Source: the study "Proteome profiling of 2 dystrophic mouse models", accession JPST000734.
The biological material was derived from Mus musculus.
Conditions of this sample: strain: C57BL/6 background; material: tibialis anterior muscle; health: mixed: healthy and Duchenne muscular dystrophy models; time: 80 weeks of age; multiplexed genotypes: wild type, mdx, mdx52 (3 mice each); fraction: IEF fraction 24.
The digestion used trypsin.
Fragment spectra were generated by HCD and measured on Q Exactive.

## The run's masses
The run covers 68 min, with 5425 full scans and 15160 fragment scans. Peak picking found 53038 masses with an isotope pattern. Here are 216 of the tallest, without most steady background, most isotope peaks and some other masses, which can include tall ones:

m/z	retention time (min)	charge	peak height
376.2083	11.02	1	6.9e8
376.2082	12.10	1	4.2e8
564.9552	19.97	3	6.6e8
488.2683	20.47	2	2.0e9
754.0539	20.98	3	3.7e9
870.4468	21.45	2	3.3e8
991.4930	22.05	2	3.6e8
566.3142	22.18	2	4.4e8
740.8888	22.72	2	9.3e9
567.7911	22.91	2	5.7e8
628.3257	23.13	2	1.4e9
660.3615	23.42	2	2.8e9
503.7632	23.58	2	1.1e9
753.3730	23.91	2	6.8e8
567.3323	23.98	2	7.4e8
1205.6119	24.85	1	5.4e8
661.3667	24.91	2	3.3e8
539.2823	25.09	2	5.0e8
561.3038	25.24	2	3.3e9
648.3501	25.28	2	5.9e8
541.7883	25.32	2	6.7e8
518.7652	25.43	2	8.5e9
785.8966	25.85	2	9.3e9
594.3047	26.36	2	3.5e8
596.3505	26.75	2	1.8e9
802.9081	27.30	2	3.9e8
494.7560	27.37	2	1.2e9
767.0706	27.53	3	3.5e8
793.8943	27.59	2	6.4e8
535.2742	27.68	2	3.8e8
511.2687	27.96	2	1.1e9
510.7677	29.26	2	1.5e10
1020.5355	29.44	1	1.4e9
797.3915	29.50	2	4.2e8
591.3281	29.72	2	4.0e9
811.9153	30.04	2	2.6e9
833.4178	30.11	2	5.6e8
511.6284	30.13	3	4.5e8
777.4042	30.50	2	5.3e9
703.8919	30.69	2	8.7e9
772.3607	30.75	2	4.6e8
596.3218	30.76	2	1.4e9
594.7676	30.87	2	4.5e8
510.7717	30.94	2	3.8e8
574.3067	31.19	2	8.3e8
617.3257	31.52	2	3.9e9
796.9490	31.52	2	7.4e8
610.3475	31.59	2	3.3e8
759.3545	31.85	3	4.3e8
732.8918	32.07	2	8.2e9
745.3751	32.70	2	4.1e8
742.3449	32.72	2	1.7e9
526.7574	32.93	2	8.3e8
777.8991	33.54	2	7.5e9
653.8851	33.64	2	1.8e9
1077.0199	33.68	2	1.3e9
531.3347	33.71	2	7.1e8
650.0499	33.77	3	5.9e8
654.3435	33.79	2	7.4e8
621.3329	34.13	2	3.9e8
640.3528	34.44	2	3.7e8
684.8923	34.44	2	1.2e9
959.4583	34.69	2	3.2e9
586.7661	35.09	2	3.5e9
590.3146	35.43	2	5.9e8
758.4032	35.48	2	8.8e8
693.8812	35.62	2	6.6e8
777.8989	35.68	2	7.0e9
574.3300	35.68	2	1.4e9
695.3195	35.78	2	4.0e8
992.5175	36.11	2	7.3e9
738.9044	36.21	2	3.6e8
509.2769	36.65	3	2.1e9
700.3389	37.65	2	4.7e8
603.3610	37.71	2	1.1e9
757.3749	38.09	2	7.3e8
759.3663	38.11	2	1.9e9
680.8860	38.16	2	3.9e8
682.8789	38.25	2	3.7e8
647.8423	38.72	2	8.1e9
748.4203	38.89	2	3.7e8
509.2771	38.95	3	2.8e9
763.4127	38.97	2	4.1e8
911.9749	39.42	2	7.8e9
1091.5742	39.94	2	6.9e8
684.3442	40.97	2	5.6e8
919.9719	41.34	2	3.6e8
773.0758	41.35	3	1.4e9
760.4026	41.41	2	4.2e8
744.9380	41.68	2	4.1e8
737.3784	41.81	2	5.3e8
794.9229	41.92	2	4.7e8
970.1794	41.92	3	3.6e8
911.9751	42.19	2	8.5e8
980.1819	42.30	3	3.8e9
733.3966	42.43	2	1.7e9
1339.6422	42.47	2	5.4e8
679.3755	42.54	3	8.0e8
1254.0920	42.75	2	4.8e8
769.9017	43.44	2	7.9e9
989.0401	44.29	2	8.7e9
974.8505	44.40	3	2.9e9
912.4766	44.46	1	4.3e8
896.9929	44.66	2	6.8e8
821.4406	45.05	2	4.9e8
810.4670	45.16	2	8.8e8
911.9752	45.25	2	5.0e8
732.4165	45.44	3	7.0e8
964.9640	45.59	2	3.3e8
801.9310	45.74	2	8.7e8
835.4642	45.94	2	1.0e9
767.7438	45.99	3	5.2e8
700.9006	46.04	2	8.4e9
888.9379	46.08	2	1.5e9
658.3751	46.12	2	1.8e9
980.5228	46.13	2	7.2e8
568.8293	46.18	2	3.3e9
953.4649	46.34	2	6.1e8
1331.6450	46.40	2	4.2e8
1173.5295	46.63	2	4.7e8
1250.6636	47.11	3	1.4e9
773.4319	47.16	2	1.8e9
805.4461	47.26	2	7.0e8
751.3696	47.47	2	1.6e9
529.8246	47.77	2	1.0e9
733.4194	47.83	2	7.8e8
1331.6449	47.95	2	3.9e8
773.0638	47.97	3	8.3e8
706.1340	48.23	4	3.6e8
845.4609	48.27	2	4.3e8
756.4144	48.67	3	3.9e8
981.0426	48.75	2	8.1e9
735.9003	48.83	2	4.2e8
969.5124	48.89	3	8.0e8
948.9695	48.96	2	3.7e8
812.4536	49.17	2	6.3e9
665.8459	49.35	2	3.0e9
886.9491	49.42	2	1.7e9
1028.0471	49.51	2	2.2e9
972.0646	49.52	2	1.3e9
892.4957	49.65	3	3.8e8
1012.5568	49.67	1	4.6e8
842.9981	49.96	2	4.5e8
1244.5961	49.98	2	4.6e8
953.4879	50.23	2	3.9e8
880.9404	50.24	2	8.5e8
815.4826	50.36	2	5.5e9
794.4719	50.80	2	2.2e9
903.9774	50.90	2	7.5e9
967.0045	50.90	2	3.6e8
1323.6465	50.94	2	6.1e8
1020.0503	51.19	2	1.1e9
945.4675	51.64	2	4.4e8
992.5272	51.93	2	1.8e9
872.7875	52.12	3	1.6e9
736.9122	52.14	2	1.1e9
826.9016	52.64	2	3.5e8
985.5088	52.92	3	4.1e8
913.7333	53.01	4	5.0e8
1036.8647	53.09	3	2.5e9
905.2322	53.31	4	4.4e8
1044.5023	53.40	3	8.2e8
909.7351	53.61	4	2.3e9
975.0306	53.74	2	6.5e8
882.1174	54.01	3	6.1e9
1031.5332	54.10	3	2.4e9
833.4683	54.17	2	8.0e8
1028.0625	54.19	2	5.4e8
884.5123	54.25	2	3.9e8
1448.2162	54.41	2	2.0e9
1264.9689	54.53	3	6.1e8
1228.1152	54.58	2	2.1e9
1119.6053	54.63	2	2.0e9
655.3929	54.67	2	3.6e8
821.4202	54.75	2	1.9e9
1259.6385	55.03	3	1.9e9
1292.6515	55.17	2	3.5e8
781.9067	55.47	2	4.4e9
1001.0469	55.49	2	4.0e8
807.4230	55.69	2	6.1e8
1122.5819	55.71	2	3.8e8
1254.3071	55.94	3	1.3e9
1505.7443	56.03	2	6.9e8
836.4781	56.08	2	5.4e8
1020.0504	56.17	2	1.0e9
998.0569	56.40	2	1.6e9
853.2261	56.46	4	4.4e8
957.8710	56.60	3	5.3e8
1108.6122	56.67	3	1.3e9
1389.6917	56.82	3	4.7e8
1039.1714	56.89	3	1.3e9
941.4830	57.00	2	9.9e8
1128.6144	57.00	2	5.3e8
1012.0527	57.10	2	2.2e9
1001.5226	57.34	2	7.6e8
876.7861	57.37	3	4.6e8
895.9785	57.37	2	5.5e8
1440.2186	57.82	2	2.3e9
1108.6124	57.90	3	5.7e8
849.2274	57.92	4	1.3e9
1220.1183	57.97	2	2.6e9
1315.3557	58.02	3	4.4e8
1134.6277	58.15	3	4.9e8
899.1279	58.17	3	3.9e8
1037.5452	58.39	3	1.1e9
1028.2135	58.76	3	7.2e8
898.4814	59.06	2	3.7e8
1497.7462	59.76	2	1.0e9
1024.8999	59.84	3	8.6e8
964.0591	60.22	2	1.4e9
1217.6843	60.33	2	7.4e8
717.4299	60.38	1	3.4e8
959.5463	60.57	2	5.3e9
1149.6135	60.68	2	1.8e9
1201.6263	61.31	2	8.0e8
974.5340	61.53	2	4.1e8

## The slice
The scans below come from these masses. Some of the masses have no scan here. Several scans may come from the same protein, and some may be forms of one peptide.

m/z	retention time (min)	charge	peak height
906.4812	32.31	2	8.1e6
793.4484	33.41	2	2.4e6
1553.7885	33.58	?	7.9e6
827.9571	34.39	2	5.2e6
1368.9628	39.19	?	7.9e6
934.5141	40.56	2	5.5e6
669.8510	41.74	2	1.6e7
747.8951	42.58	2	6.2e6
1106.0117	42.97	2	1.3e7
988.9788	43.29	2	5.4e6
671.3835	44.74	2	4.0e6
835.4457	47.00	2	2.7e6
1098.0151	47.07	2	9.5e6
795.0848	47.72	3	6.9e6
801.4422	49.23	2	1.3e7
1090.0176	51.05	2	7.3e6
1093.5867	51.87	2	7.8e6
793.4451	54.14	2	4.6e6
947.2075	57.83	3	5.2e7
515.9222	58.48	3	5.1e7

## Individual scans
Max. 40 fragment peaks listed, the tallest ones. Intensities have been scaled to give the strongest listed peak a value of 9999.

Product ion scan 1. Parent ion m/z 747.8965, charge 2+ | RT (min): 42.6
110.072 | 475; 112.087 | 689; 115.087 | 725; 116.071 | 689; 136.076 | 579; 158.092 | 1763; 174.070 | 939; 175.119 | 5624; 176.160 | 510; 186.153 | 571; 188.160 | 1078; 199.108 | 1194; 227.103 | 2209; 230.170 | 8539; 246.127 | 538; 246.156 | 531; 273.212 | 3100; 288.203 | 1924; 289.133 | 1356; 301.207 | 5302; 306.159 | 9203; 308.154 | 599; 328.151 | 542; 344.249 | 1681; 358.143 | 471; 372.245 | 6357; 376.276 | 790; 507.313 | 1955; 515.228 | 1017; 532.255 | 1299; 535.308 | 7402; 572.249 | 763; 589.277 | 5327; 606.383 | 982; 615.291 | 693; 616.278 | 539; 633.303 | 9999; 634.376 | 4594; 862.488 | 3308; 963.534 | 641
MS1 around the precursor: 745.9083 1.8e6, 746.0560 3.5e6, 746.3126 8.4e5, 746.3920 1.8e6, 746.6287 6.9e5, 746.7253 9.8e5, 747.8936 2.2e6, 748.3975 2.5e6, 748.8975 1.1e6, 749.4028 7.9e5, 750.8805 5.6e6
Possible identities:
1) [+229.1629]-AAYVLDTPEMR (0.99)
Protein: Nebulin (Neb, A0A571BF58)
What each peak is:
mz,ion
112.087,R-NH3 immonium
136.076,Y immonium
158.092,y1-NH3
175.119,y1
199.108,TP internal
227.103,PE internal
230.170,intact tag
273.212,a1
289.133,y2-NH3
301.207,b1
306.159,y2
308.154,y5-H2O(2+)
328.151,TPE internal
344.249,a2
358.143,PEM internal
372.245,b2
507.313,a3
515.228,y4-NH3
532.255,y4
535.308,b3
589.277,y10-NH3(2+)
606.383,a4
615.291,y5-H2O
616.278,y5-NH3
633.303,y5
634.376,b4
862.488,b6
963.534,b7

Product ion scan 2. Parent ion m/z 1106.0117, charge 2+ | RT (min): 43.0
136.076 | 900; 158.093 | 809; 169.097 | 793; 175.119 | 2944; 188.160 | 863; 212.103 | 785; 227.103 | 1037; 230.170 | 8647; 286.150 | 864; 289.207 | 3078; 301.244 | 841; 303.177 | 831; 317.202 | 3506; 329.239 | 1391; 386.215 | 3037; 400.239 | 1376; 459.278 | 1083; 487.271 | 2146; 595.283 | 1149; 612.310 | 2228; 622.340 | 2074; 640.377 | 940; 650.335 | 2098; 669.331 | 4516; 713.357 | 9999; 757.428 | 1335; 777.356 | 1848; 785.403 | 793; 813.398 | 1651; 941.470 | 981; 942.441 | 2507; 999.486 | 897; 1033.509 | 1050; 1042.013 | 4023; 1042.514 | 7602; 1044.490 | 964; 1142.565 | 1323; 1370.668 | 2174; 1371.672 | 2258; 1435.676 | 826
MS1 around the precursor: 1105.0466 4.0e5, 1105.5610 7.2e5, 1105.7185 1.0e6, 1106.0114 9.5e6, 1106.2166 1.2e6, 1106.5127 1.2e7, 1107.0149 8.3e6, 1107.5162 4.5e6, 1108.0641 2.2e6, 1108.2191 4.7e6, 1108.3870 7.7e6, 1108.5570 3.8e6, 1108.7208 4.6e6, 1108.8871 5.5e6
Possible identities:
1) [+229.1629]-SM[+15.9949]SYYETVLDTPEM[+15.9949]QR (0.90)
Protein: Nebulin (Neb, A0A571BF58)
What each peak is:
mz,ion
136.076,Y immonium
158.093,y1-NH3
175.119,y1
230.170,intact tag
286.150,y2-NH3
289.207,a1
303.177,y2
317.202,b1
386.215,y3-CH4SO
400.239,b2-CH4SO
487.271,b3-CH4SO
612.310,y5-CH4SO
650.335,b4-CH4SO
713.357,y6-CH4SO
777.356,y6
813.398,b5-CH4SO
941.470,y8-CH4SO
942.441,b6-CH4SO
1370.668,b10-CH4SO
1371.672,b10-CH4SO iso1

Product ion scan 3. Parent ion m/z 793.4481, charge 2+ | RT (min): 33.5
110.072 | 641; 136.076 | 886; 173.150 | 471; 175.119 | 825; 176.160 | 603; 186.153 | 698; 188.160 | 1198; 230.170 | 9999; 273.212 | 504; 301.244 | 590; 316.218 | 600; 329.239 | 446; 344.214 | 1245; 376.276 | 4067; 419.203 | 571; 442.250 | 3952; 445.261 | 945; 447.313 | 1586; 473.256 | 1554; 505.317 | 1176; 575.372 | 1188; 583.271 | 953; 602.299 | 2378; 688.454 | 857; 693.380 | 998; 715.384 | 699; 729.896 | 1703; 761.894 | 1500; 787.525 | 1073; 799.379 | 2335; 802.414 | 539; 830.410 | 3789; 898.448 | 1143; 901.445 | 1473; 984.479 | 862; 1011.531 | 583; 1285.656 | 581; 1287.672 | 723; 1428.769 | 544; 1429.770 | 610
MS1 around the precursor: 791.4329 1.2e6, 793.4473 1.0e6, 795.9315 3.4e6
Possible identities:
1) [+229.1629]-PDQNDVIQAK[+229.1629] (0.99)
Protein: Nebulin (Neb, A0A571BF58)
What each peak is:
mz,ion
230.170,intact tag
376.276,y1
442.250,b2
447.313,y2
575.372,y3
688.454,y4
787.525,y5
799.379,b5
898.448,b6
1011.531,b7

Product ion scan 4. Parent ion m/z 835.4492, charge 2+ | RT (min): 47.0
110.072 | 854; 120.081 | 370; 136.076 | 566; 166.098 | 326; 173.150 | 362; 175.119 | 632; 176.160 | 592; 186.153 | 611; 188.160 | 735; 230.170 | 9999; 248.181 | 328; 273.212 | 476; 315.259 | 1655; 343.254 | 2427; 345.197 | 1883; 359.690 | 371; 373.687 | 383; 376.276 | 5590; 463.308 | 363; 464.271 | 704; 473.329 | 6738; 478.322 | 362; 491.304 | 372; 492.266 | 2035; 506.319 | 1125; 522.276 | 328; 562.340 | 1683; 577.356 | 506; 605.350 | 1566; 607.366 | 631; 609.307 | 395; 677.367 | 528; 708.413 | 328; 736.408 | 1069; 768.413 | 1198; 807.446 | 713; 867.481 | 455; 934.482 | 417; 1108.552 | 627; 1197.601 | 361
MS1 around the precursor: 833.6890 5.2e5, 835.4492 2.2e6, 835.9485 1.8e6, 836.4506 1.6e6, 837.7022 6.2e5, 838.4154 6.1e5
Possible identities:
1) [+229.1629]-LYTEAWDADK[+229.1629] (0.99)
Protein: Nebulin (Neb, A0A571BF58)
What each peak is:
mz,ion
136.076,Y immonium
230.170,intact tag
315.259,a1
343.254,b1
376.276,y1
478.322,a2
491.304,y2
506.319,b2
562.340,y3
607.366,b3
677.367,y4
708.413,a4
736.408,b4
807.446,b5
934.482,y6
1108.552,b7

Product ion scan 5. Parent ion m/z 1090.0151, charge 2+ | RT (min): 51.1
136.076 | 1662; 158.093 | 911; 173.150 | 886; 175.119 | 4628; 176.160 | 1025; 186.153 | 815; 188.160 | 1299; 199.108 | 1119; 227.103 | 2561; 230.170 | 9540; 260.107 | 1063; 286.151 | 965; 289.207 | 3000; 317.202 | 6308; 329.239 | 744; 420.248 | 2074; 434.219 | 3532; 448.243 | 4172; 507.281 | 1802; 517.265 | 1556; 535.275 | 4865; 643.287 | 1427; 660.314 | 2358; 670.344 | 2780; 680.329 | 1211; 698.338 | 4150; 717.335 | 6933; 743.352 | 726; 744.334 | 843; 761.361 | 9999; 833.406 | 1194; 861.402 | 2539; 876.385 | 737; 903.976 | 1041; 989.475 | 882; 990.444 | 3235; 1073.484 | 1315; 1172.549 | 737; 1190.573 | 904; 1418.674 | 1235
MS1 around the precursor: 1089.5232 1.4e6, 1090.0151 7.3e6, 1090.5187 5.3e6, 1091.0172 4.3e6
Possible identities:
1) [+229.1629]-SMSYYETVLDTPEMQR (0.99)
Protein: Nebulin (Neb, A0A571BF58)
What each peak is:
mz,ion
136.076,Y immonium
158.093,y1-NH3
175.119,y1
199.108,TP internal
227.103,PE internal
230.170,intact tag
260.107,MQ internal
286.151,y2-NH3
289.207,a1
317.202,b1
420.248,a2
434.219,y3
448.243,b2
507.281,a3
517.265,b3-H2O
535.275,b3
643.287,y5-NH3
660.314,y5
670.344,a4
680.329,b4-H2O
698.338,b4
743.352,y6-H2O
744.334,y6-NH3
761.361,y6
833.406,a5
861.402,b5
876.385,y7
989.475,y8
990.444,b6
1073.484,b7-H2O
1172.549,b8-H2O
1418.674,b10

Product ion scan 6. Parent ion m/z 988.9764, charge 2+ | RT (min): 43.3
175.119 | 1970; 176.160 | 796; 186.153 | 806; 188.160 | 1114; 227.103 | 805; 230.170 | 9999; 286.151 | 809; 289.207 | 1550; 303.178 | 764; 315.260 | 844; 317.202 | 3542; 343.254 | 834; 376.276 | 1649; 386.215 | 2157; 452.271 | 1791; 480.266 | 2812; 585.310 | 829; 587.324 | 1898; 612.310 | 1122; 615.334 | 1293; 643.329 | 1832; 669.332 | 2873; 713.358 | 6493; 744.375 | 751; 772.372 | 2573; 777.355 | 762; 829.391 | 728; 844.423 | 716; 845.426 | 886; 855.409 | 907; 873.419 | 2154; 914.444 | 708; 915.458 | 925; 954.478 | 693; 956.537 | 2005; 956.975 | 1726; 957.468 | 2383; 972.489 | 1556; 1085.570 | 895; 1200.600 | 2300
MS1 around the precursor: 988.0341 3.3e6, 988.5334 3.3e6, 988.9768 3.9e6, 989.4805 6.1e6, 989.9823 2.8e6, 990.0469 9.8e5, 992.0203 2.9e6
Relative to scan 2, the neutral mass is about 234.07 Da lighter. Recurring here: scan 2's b1, y1, y2 and y6.
Possible identities:
1) [+229.1629]-SYYETVLDTPEM[+15.9949]QR (0.85)
2) [+229.1629]-SYYETVLDTP[+15.9949]EMQR (0.15)
Same sequence; the site is what is uncertain.
Protein: Nebulin (Neb, A0A571BF58)
What each peak is, assuming the first:
mz,ion
175.119,y1
230.170,intact tag
286.151,y2-NH3
289.207,a1
303.178,y2
317.202,b1
386.215,y3-CH4SO
452.271,a2
480.266,b2
612.310,y5-CH4SO
615.334,a3
643.329,b3
713.358,y6-CH4SO
744.375,a4
772.372,b4
777.355,y6
845.426,a5
855.409,b5-H2O
873.419,b5
954.478,b6-H2O
956.975,prec-CH4SO(2+)
972.489,b6
1085.570,b7
1200.600,b8

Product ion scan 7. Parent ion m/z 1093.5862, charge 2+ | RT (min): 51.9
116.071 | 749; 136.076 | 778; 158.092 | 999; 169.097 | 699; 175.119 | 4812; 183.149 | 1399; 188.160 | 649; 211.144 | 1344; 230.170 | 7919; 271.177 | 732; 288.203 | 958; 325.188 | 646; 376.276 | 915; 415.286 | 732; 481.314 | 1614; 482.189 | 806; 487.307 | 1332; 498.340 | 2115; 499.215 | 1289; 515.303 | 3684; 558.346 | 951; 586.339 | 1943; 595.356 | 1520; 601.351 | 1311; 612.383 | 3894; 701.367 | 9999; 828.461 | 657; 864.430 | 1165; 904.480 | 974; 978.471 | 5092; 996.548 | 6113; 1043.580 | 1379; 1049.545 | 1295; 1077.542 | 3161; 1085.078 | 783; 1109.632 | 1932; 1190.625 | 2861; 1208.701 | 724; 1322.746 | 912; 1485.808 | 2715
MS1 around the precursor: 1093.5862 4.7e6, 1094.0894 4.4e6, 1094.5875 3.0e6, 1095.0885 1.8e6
Possible identities:
1) [+229.1629]-GK[+100.0160]ADYNVLPASENPLLR (0.90)
Protein: Nebulin (Neb, A0A571BF58)
What each peak is:
mz,ion
136.076,Y immonium
158.092,y1-NH3
169.097,PA internal
175.119,y1
183.149,LP-CO internal
211.144,LP internal
230.170,intact tag
271.177,y2-NH3
288.203,y2
325.188,NPL internal
481.314,y4-NH3
487.307,a2
498.340,y4
499.215,PASEN internal
515.303,b2
558.346,a3
586.339,b3
595.356,y5-NH3
612.383,y5
701.367,b4
828.461,y7
864.430,b5
978.471,b6
996.548,y9
1049.545,a7
1077.542,b7
1085.078,prec-NH3(2+)
1109.632,y10
1190.625,b8
1208.701,y11
1322.746,y12
1485.808,y13

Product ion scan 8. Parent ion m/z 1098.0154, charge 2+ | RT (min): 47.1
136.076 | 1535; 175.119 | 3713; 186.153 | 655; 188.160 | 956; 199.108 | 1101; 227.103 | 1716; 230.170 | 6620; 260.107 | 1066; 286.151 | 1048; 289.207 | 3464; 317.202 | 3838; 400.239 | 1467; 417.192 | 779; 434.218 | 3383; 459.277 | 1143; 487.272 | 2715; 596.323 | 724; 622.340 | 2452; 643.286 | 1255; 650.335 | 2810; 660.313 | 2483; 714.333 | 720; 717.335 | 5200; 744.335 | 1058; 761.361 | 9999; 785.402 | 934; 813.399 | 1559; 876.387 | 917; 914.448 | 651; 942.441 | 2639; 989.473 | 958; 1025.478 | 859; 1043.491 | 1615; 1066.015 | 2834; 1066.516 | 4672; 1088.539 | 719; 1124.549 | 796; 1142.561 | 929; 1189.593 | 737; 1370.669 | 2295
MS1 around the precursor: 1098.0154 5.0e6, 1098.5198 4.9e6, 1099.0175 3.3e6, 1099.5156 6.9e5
Relative to scan 2, this peptide measures about 15.99 Da lighter. Recurring here: that scan's b1 and y1. Moved by the same mass: scan 2's y6 to 761.361.
Possible identities:
1) [+229.1629]-SM[+15.9949]SYYETVLDTPEMQR (0.99)
Protein: Nebulin (Neb, A0A571BF58)
What each peak is:
mz,ion
136.076,Y immonium
175.119,y1
199.108,TP internal
227.103,PE internal
230.170,intact tag
260.107,MQ internal
286.151,y2-NH3
289.207,a1
317.202,b1
400.239,b2-CH4SO
417.192,y3-NH3
434.218,y3
487.272,b3-CH4SO
643.286,y5-NH3
650.335,b4-CH4SO
660.313,y5
714.333,b4
744.335,y6-NH3
761.361,y6
813.399,b5-CH4SO
876.387,y7
942.441,b6-CH4SO
989.473,y8
1043.491,b7-CH4SO
1066.015,prec-CH4SO(2+)
1066.516,prec-CH4SO(2+) iso1
1088.539,y9
1142.561,b8-CH4SO
1189.593,y10
1370.669,b10-CH4SO

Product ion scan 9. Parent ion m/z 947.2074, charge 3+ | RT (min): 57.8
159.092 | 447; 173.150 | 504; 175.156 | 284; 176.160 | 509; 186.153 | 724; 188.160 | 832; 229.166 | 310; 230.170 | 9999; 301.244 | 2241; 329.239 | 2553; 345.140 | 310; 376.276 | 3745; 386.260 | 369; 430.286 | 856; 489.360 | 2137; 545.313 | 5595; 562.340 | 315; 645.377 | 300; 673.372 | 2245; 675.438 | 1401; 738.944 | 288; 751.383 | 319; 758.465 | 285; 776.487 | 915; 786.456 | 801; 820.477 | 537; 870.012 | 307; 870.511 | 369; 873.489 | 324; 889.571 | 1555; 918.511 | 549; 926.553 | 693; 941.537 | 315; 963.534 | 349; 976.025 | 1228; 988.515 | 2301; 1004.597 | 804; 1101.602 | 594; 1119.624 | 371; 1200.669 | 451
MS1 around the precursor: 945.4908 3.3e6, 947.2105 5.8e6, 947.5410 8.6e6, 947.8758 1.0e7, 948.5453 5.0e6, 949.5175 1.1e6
Possible identities:
1) [+229.1629]-VTDQISDIVYK[+229.1629]DDLTWLK[+229.1629] (0.99)
Protein: Nebulin (Neb, A0A571BF58)
What each peak is:
mz,ion
159.092,W immonium
230.170,intact tag
301.244,a1
329.239,b1
345.140,TDQ internal
376.276,y1
430.286,b2
489.360,y2
545.313,b3
645.377,a4
673.372,b4
675.438,y3
738.944,y8(2+)
751.383,YK[+229.1629]DD internal
758.465,a5
776.487,y4
786.456,b5
820.477,y9(2+)
870.012,y10(2+)
870.511,y10(2+) iso1
873.489,b6
889.571,y5
918.511,b12(2+)
926.553,y11(2+)
941.537,prec-NH3(3+)
976.025,b13(2+)
988.515,b7
1004.597,y6
1101.602,b8
1119.624,y7
1200.669,b9

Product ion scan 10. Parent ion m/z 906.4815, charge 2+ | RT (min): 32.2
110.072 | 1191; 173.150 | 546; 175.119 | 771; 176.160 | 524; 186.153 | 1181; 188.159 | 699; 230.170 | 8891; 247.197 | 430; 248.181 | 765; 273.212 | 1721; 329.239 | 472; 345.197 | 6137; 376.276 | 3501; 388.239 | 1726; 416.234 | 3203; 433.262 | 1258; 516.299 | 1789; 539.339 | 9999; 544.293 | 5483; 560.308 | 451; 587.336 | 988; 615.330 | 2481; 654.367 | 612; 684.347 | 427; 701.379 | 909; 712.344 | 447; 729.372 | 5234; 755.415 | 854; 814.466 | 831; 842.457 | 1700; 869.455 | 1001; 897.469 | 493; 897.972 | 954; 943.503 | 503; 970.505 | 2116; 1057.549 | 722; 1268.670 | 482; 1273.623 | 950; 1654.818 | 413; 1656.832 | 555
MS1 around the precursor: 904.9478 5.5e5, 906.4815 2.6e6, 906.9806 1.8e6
Possible identities:
1) [+229.1629]-DAQANITNTN[+0.9840]YK[+229.1629] (0.99)
Protein: Nebulin (Neb, A0A571BF58)
What each peak is:
mz,ion
230.170,intact tag
345.197,b1
376.276,y1
388.239,a2
416.234,b2
516.299,a3
539.339,y2
544.293,b3
587.336,a4
615.330,b4
654.367,y3
701.379,a5
712.344,b5-NH3
729.372,b5
755.415,y4
814.466,a6
842.457,b6
869.455,y5
897.469,prec-H2O(2+)
897.972,prec-NH3(2+)
943.503,b7
970.505,y6
1057.549,b8
1268.670,y9
1273.623,b10

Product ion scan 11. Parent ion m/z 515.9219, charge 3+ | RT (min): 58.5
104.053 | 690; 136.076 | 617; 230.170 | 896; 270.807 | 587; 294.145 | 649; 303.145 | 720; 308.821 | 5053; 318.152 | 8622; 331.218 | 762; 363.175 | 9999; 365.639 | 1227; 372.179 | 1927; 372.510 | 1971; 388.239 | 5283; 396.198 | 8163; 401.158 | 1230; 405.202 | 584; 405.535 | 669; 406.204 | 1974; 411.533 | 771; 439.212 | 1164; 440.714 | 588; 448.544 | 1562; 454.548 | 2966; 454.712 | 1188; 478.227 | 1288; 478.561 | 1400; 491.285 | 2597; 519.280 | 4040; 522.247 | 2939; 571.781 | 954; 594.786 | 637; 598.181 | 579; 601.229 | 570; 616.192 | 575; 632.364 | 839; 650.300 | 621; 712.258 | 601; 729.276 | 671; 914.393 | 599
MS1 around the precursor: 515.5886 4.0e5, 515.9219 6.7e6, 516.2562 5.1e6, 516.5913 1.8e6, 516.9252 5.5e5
Possible identities:
1) [+229.1629]-TGMLPANYVEAI and a calcium ion in place of two protons (+37.947 Da), position not fixed by the fragments (0.40)
Protein: Nebulin (Neb, A0A571BF58), if the peptide is right
What each peak is:
mz,ion
104.053,M immonium
136.076,Y immonium
230.170,intact tag
331.218,b1
388.239,b2
491.285,a3
519.280,b3
632.364,b4
712.258,PANYVE[+37.9469] internal
729.276,y6-NH3
914.393,y8

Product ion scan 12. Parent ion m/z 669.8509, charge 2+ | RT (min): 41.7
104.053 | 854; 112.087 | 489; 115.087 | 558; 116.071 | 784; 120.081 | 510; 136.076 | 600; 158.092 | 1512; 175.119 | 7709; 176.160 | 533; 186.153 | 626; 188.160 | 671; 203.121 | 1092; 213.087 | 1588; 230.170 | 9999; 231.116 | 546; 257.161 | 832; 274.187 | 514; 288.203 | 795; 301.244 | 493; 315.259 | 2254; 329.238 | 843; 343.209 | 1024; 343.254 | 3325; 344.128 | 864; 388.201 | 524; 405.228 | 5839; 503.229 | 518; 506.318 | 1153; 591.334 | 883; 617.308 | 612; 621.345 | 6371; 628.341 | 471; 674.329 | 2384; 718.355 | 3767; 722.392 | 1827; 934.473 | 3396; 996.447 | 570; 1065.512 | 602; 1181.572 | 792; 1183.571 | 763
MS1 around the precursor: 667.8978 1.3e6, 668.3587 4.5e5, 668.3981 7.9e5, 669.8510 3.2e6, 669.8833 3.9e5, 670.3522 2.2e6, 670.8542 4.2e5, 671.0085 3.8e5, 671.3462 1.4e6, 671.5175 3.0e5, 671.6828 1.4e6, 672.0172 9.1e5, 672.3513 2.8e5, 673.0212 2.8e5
Possible identities:
1) [+229.1629]-LYDTPDMVR (0.99)
Protein: Nebulin (Neb, A0A571BF58)
What each peak is:
mz,ion
104.053,M immonium
112.087,R-NH3 immonium
136.076,Y immonium
158.092,y1-NH3
175.119,y1
203.121,MV-CO internal
213.087,PD internal
230.170,intact tag
231.116,MV internal
257.161,y2-NH3
274.187,y2
315.259,a1
343.254,b1
344.128,PDM internal
388.201,y3-NH3
405.228,y3
503.229,y4-NH3
506.318,b2
617.308,y5
621.345,b3
718.355,y6
722.392,b4
934.473,b6
996.447,y8
1065.512,b7

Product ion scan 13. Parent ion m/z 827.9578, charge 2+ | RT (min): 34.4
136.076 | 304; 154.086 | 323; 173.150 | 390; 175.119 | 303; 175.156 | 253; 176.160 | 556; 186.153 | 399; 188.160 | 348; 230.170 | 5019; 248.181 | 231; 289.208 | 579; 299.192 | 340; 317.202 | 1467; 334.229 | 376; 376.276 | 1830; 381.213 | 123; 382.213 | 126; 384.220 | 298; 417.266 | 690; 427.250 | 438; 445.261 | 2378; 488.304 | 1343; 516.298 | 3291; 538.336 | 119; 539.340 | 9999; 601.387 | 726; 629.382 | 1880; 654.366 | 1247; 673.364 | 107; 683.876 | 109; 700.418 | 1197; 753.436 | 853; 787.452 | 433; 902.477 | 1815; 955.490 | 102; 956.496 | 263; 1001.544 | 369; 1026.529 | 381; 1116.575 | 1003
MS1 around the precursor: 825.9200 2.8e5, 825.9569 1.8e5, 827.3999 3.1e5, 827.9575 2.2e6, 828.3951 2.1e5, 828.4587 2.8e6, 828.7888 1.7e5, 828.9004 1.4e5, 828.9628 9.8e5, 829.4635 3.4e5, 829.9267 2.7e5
Possible identities:
1) [+229.1629]-SQAIASDVDYK[+229.1629] (0.99)
Protein: Nebulin (Neb, A0A571BF58)
What each peak is:
mz,ion
136.076,Y immonium
230.170,intact tag
289.208,a1
317.202,b1
376.276,y1
417.266,a2
427.250,b2-H2O
445.261,b2
488.304,a3
516.298,b3
539.340,y2
601.387,a4
629.382,b4
654.366,y3
700.418,b5
753.436,y4
787.452,b6
902.477,b7
955.490,y6
1001.544,b8
1026.529,y7
1116.575,b9

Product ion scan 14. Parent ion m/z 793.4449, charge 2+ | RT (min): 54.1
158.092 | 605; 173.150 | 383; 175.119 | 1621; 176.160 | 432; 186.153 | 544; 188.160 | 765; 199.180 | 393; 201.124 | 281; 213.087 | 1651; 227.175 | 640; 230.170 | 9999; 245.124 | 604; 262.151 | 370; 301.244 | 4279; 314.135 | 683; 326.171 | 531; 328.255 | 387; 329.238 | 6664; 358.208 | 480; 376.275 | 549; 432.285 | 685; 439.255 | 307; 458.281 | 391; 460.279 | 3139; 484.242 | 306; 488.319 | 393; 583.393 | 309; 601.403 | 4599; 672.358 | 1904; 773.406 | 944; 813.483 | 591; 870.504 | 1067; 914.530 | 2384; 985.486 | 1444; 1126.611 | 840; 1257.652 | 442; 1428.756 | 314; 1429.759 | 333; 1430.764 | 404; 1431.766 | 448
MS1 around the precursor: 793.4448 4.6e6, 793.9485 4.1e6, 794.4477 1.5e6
Possible identities:
1) [+229.1629]-VMPDTPDILLSR (0.99)
Protein: Nebulin (Neb, A0A571BF58)
What each peak is:
mz,ion
158.092,y1-NH3
175.119,y1
199.180,IL-CO internal
201.124,LS internal
213.087,PD internal
227.175,IL internal
230.170,intact tag
245.124,y2-NH3
262.151,y2
301.244,a1
314.135,PDT internal
326.171,PDI internal
329.238,b1
358.208,y3-NH3
432.285,a2
439.255,PDIL internal
460.279,b2
488.319,y4
583.393,y5-H2O
601.403,y5
672.358,b4
773.406,b5
813.483,y7
914.530,y8
985.486,b7
1126.611,y10
1257.652,y11

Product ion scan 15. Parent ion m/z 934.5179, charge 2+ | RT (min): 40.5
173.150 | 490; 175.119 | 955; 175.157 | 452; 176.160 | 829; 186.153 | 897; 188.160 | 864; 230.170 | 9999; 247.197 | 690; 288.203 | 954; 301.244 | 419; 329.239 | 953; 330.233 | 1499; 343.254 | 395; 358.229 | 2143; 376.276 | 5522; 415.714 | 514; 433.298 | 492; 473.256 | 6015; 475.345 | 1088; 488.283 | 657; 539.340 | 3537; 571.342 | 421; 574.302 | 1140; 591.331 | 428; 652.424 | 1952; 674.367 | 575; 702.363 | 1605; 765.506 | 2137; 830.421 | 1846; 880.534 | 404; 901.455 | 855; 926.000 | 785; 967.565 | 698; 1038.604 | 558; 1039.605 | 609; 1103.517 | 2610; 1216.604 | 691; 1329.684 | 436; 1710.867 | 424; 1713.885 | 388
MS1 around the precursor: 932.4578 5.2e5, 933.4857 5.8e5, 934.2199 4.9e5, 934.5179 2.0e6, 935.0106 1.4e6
Possible identities:
1) [+229.1629]-QN[+0.9840]TQQASDILYK[+229.1629] (0.90)
Protein: Nebulin (Neb, A0A571BF58)
What each peak is:
mz,ion
230.170,intact tag
330.233,a1
358.229,b1
376.276,y1
473.256,b2
539.340,y2
574.302,b3
652.424,y3
674.367,a4
702.363,b4
765.506,y4
830.421,b5
880.534,y5
901.455,b6
926.000,prec-NH3(2+)
967.565,y6
1038.604,y7
1039.605,y7 iso1
1103.517,b8
1216.604,b9
1329.684,b10

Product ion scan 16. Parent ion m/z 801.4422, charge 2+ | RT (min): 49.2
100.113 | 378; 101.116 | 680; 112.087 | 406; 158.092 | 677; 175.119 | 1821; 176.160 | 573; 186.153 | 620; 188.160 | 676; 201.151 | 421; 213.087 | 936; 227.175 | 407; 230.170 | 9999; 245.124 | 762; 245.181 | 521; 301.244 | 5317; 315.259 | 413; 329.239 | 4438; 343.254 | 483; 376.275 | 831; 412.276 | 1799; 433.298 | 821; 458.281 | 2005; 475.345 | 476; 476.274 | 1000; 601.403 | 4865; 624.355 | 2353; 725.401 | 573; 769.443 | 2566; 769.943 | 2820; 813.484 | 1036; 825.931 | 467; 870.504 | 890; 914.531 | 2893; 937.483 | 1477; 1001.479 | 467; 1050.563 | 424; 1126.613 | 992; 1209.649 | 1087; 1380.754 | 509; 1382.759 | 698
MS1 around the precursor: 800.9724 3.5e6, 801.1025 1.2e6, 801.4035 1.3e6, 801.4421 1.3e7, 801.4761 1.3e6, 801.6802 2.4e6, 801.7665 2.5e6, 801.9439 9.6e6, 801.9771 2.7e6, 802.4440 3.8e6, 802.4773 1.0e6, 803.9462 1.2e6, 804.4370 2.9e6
Compared with scan 14, the neutral mass is about 15.99 Da heavier. Recurring here: that scan's b1, y1, y5, y7, y8 and y10. Moved by the same mass: scan 14's b2 to 476.274, b7 to 1001.479.
Possible identities:
1) [+229.1629]-VM[+15.9949]PDTPDILLSR (0.99)
Protein: Nebulin (Neb, A0A571BF58)
What each peak is:
mz,ion
112.087,R-NH3 immonium
158.092,y1-NH3
175.119,y1
213.087,PD internal
227.175,IL internal
230.170,intact tag
245.124,y2-NH3
301.244,a1
329.239,b1
412.276,b2-CH4SO
476.274,b2
601.403,y5
624.355,b4-CH4SO
725.401,b5-CH4SO
769.443,prec-CH4SO(2+)
769.943,prec-CH4SO(2+) iso1
813.484,y7
914.531,y8
937.483,b7-CH4SO
1001.479,b7
1050.563,b8-CH4SO
1126.613,y10
1209.649,b9-H2O

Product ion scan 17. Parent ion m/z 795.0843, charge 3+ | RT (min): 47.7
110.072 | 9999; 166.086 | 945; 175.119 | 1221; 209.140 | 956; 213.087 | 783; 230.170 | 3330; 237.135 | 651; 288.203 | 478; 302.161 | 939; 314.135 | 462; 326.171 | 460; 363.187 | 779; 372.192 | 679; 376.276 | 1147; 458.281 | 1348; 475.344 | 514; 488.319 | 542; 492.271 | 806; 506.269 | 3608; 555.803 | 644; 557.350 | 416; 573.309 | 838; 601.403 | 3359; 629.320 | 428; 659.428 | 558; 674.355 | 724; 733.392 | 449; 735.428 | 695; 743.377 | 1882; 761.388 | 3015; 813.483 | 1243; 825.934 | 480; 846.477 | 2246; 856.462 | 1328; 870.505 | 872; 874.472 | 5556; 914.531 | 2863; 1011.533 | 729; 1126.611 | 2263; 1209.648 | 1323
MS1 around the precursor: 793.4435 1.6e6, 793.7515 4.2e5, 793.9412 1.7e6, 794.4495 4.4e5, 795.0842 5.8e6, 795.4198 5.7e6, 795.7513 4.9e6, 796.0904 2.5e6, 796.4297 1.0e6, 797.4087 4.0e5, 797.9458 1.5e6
Compared with scan 16, the neutral mass is about 781.36 Da heavier. Recurring here: that scan's y1, y5, y7, y8 and y10.
Possible identities:
1) [+229.1629]-DK[+100.0160]TSIHVM[+15.9949]PDTPDILLSR (0.90)
Protein: Nebulin (Neb, A0A571BF58)
What each peak is:
mz,ion
110.072,H immonium
175.119,y1
209.140,HV-CO internal
213.087,PD internal
230.170,intact tag
237.135,HV internal
314.135,PDT internal
326.171,PDI internal
372.192,b4-H2O(2+)
488.319,y4
506.269,b6(2+)
555.803,b7(2+)
573.309,b2
601.403,y5
629.320,b8(2+)
674.355,b3
733.392,a4
743.377,b4-H2O
761.388,b4
813.483,y7
846.477,a5
856.462,b5-H2O
874.472,b5
914.531,y8
1011.533,b6
1126.611,y10
1209.648,y11-CH4SO

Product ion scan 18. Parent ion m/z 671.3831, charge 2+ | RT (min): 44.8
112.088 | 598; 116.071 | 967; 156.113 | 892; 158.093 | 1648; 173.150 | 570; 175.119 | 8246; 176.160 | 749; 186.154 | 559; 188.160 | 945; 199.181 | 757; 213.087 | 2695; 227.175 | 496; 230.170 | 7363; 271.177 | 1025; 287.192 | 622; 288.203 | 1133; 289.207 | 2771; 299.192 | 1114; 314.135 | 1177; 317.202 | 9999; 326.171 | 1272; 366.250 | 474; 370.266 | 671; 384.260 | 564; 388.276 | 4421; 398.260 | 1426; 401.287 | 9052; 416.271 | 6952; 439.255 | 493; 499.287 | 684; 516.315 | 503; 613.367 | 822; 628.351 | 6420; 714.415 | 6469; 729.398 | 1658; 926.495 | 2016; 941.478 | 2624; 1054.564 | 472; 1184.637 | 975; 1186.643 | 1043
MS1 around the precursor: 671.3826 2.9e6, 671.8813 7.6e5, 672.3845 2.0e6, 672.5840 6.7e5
Possible identities:
1) [+229.1629]-SVPDTPDLLR (0.99)
Protein: Nebulin (Neb, A0A571BF58)
What each peak is:
mz,ion
112.088,R-NH3 immonium
158.093,y1-NH3
175.119,y1
199.181,LL-CO internal
213.087,PD internal
227.175,LL internal
230.170,intact tag
271.177,y2-NH3
288.203,y2
289.207,a1
314.135,PDT internal
317.202,b1
326.171,PDL internal
384.260,y3-NH3
388.276,a2
398.260,b2-H2O
401.287,y3
416.271,b2
439.255,PDLL internal
499.287,y4-NH3
516.315,y4
613.367,y5
628.351,b4
714.415,y6
729.398,b5
926.495,y8
941.478,b7
1054.564,b8

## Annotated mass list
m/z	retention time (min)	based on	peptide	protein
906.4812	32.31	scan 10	[+229.1629]-DAQANITNTN[+0.9840]YK[+229.1629]	Neb
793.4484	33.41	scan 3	[+229.1629]-PDQNDVIQAK[+229.1629]	Neb
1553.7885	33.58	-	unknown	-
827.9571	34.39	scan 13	[+229.1629]-SQAIASDVDYK[+229.1629]	Neb
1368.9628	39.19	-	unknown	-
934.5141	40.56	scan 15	[+229.1629]-QN[+0.9840]TQQASDILYK[+229.1629]	Neb
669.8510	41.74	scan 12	[+229.1629]-LYDTPDMVR	Neb
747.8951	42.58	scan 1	[+229.1629]-AAYVLDTPEMR	Neb
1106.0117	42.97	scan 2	[+229.1629]-SM[+15.9949]SYYETVLDTPEM[+15.9949]QR	Neb
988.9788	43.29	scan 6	[+229.1629]-SYYETVLDTPEM[+15.9949]QR (site uncertain)	Neb
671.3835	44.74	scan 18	[+229.1629]-SVPDTPDLLR	Neb
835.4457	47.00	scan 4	[+229.1629]-LYTEAWDADK[+229.1629]	Neb
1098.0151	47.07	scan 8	[+229.1629]-SM[+15.9949]SYYETVLDTPEMQR	Neb
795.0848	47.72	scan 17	[+229.1629]-DK[+100.0160]TSIHVM[+15.9949]PDTPDILLSR	Neb
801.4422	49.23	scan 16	[+229.1629]-VM[+15.9949]PDTPDILLSR	Neb
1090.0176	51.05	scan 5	[+229.1629]-SMSYYETVLDTPEMQR	Neb
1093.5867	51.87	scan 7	[+229.1629]-GK[+100.0160]ADYNVLPASENPLLR	Neb
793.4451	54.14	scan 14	[+229.1629]-VMPDTPDILLSR	Neb
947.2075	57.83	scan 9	[+229.1629]-VTDQISDIVYK[+229.1629]DDLTWLK[+229.1629]	Neb
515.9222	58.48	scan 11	[+229.1629]-TGMLPANYVEAI and a calcium ion in place of two protons (+37.947 Da), position not fixed by the fragments (only a guess)	Neb, if the peptide is right

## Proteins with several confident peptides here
- Scans 1, 2, 3, 4, 5, 6, 7, 8, 9, 10, 12, 13, 14, 15, 16, 17 and 18: 14 peptides of Nebulin (Neb, A0A571BF58). These scans cover residues 352-368, 903-913, 1246-1257, 1751-1768, 2122-2133, 2387-2396, 3932-3941, 5559-5576, 5829-5837, 5898-5907, 6850-6865 and 7266-7276 of its 7523 residues. Scan 11 may belong here too.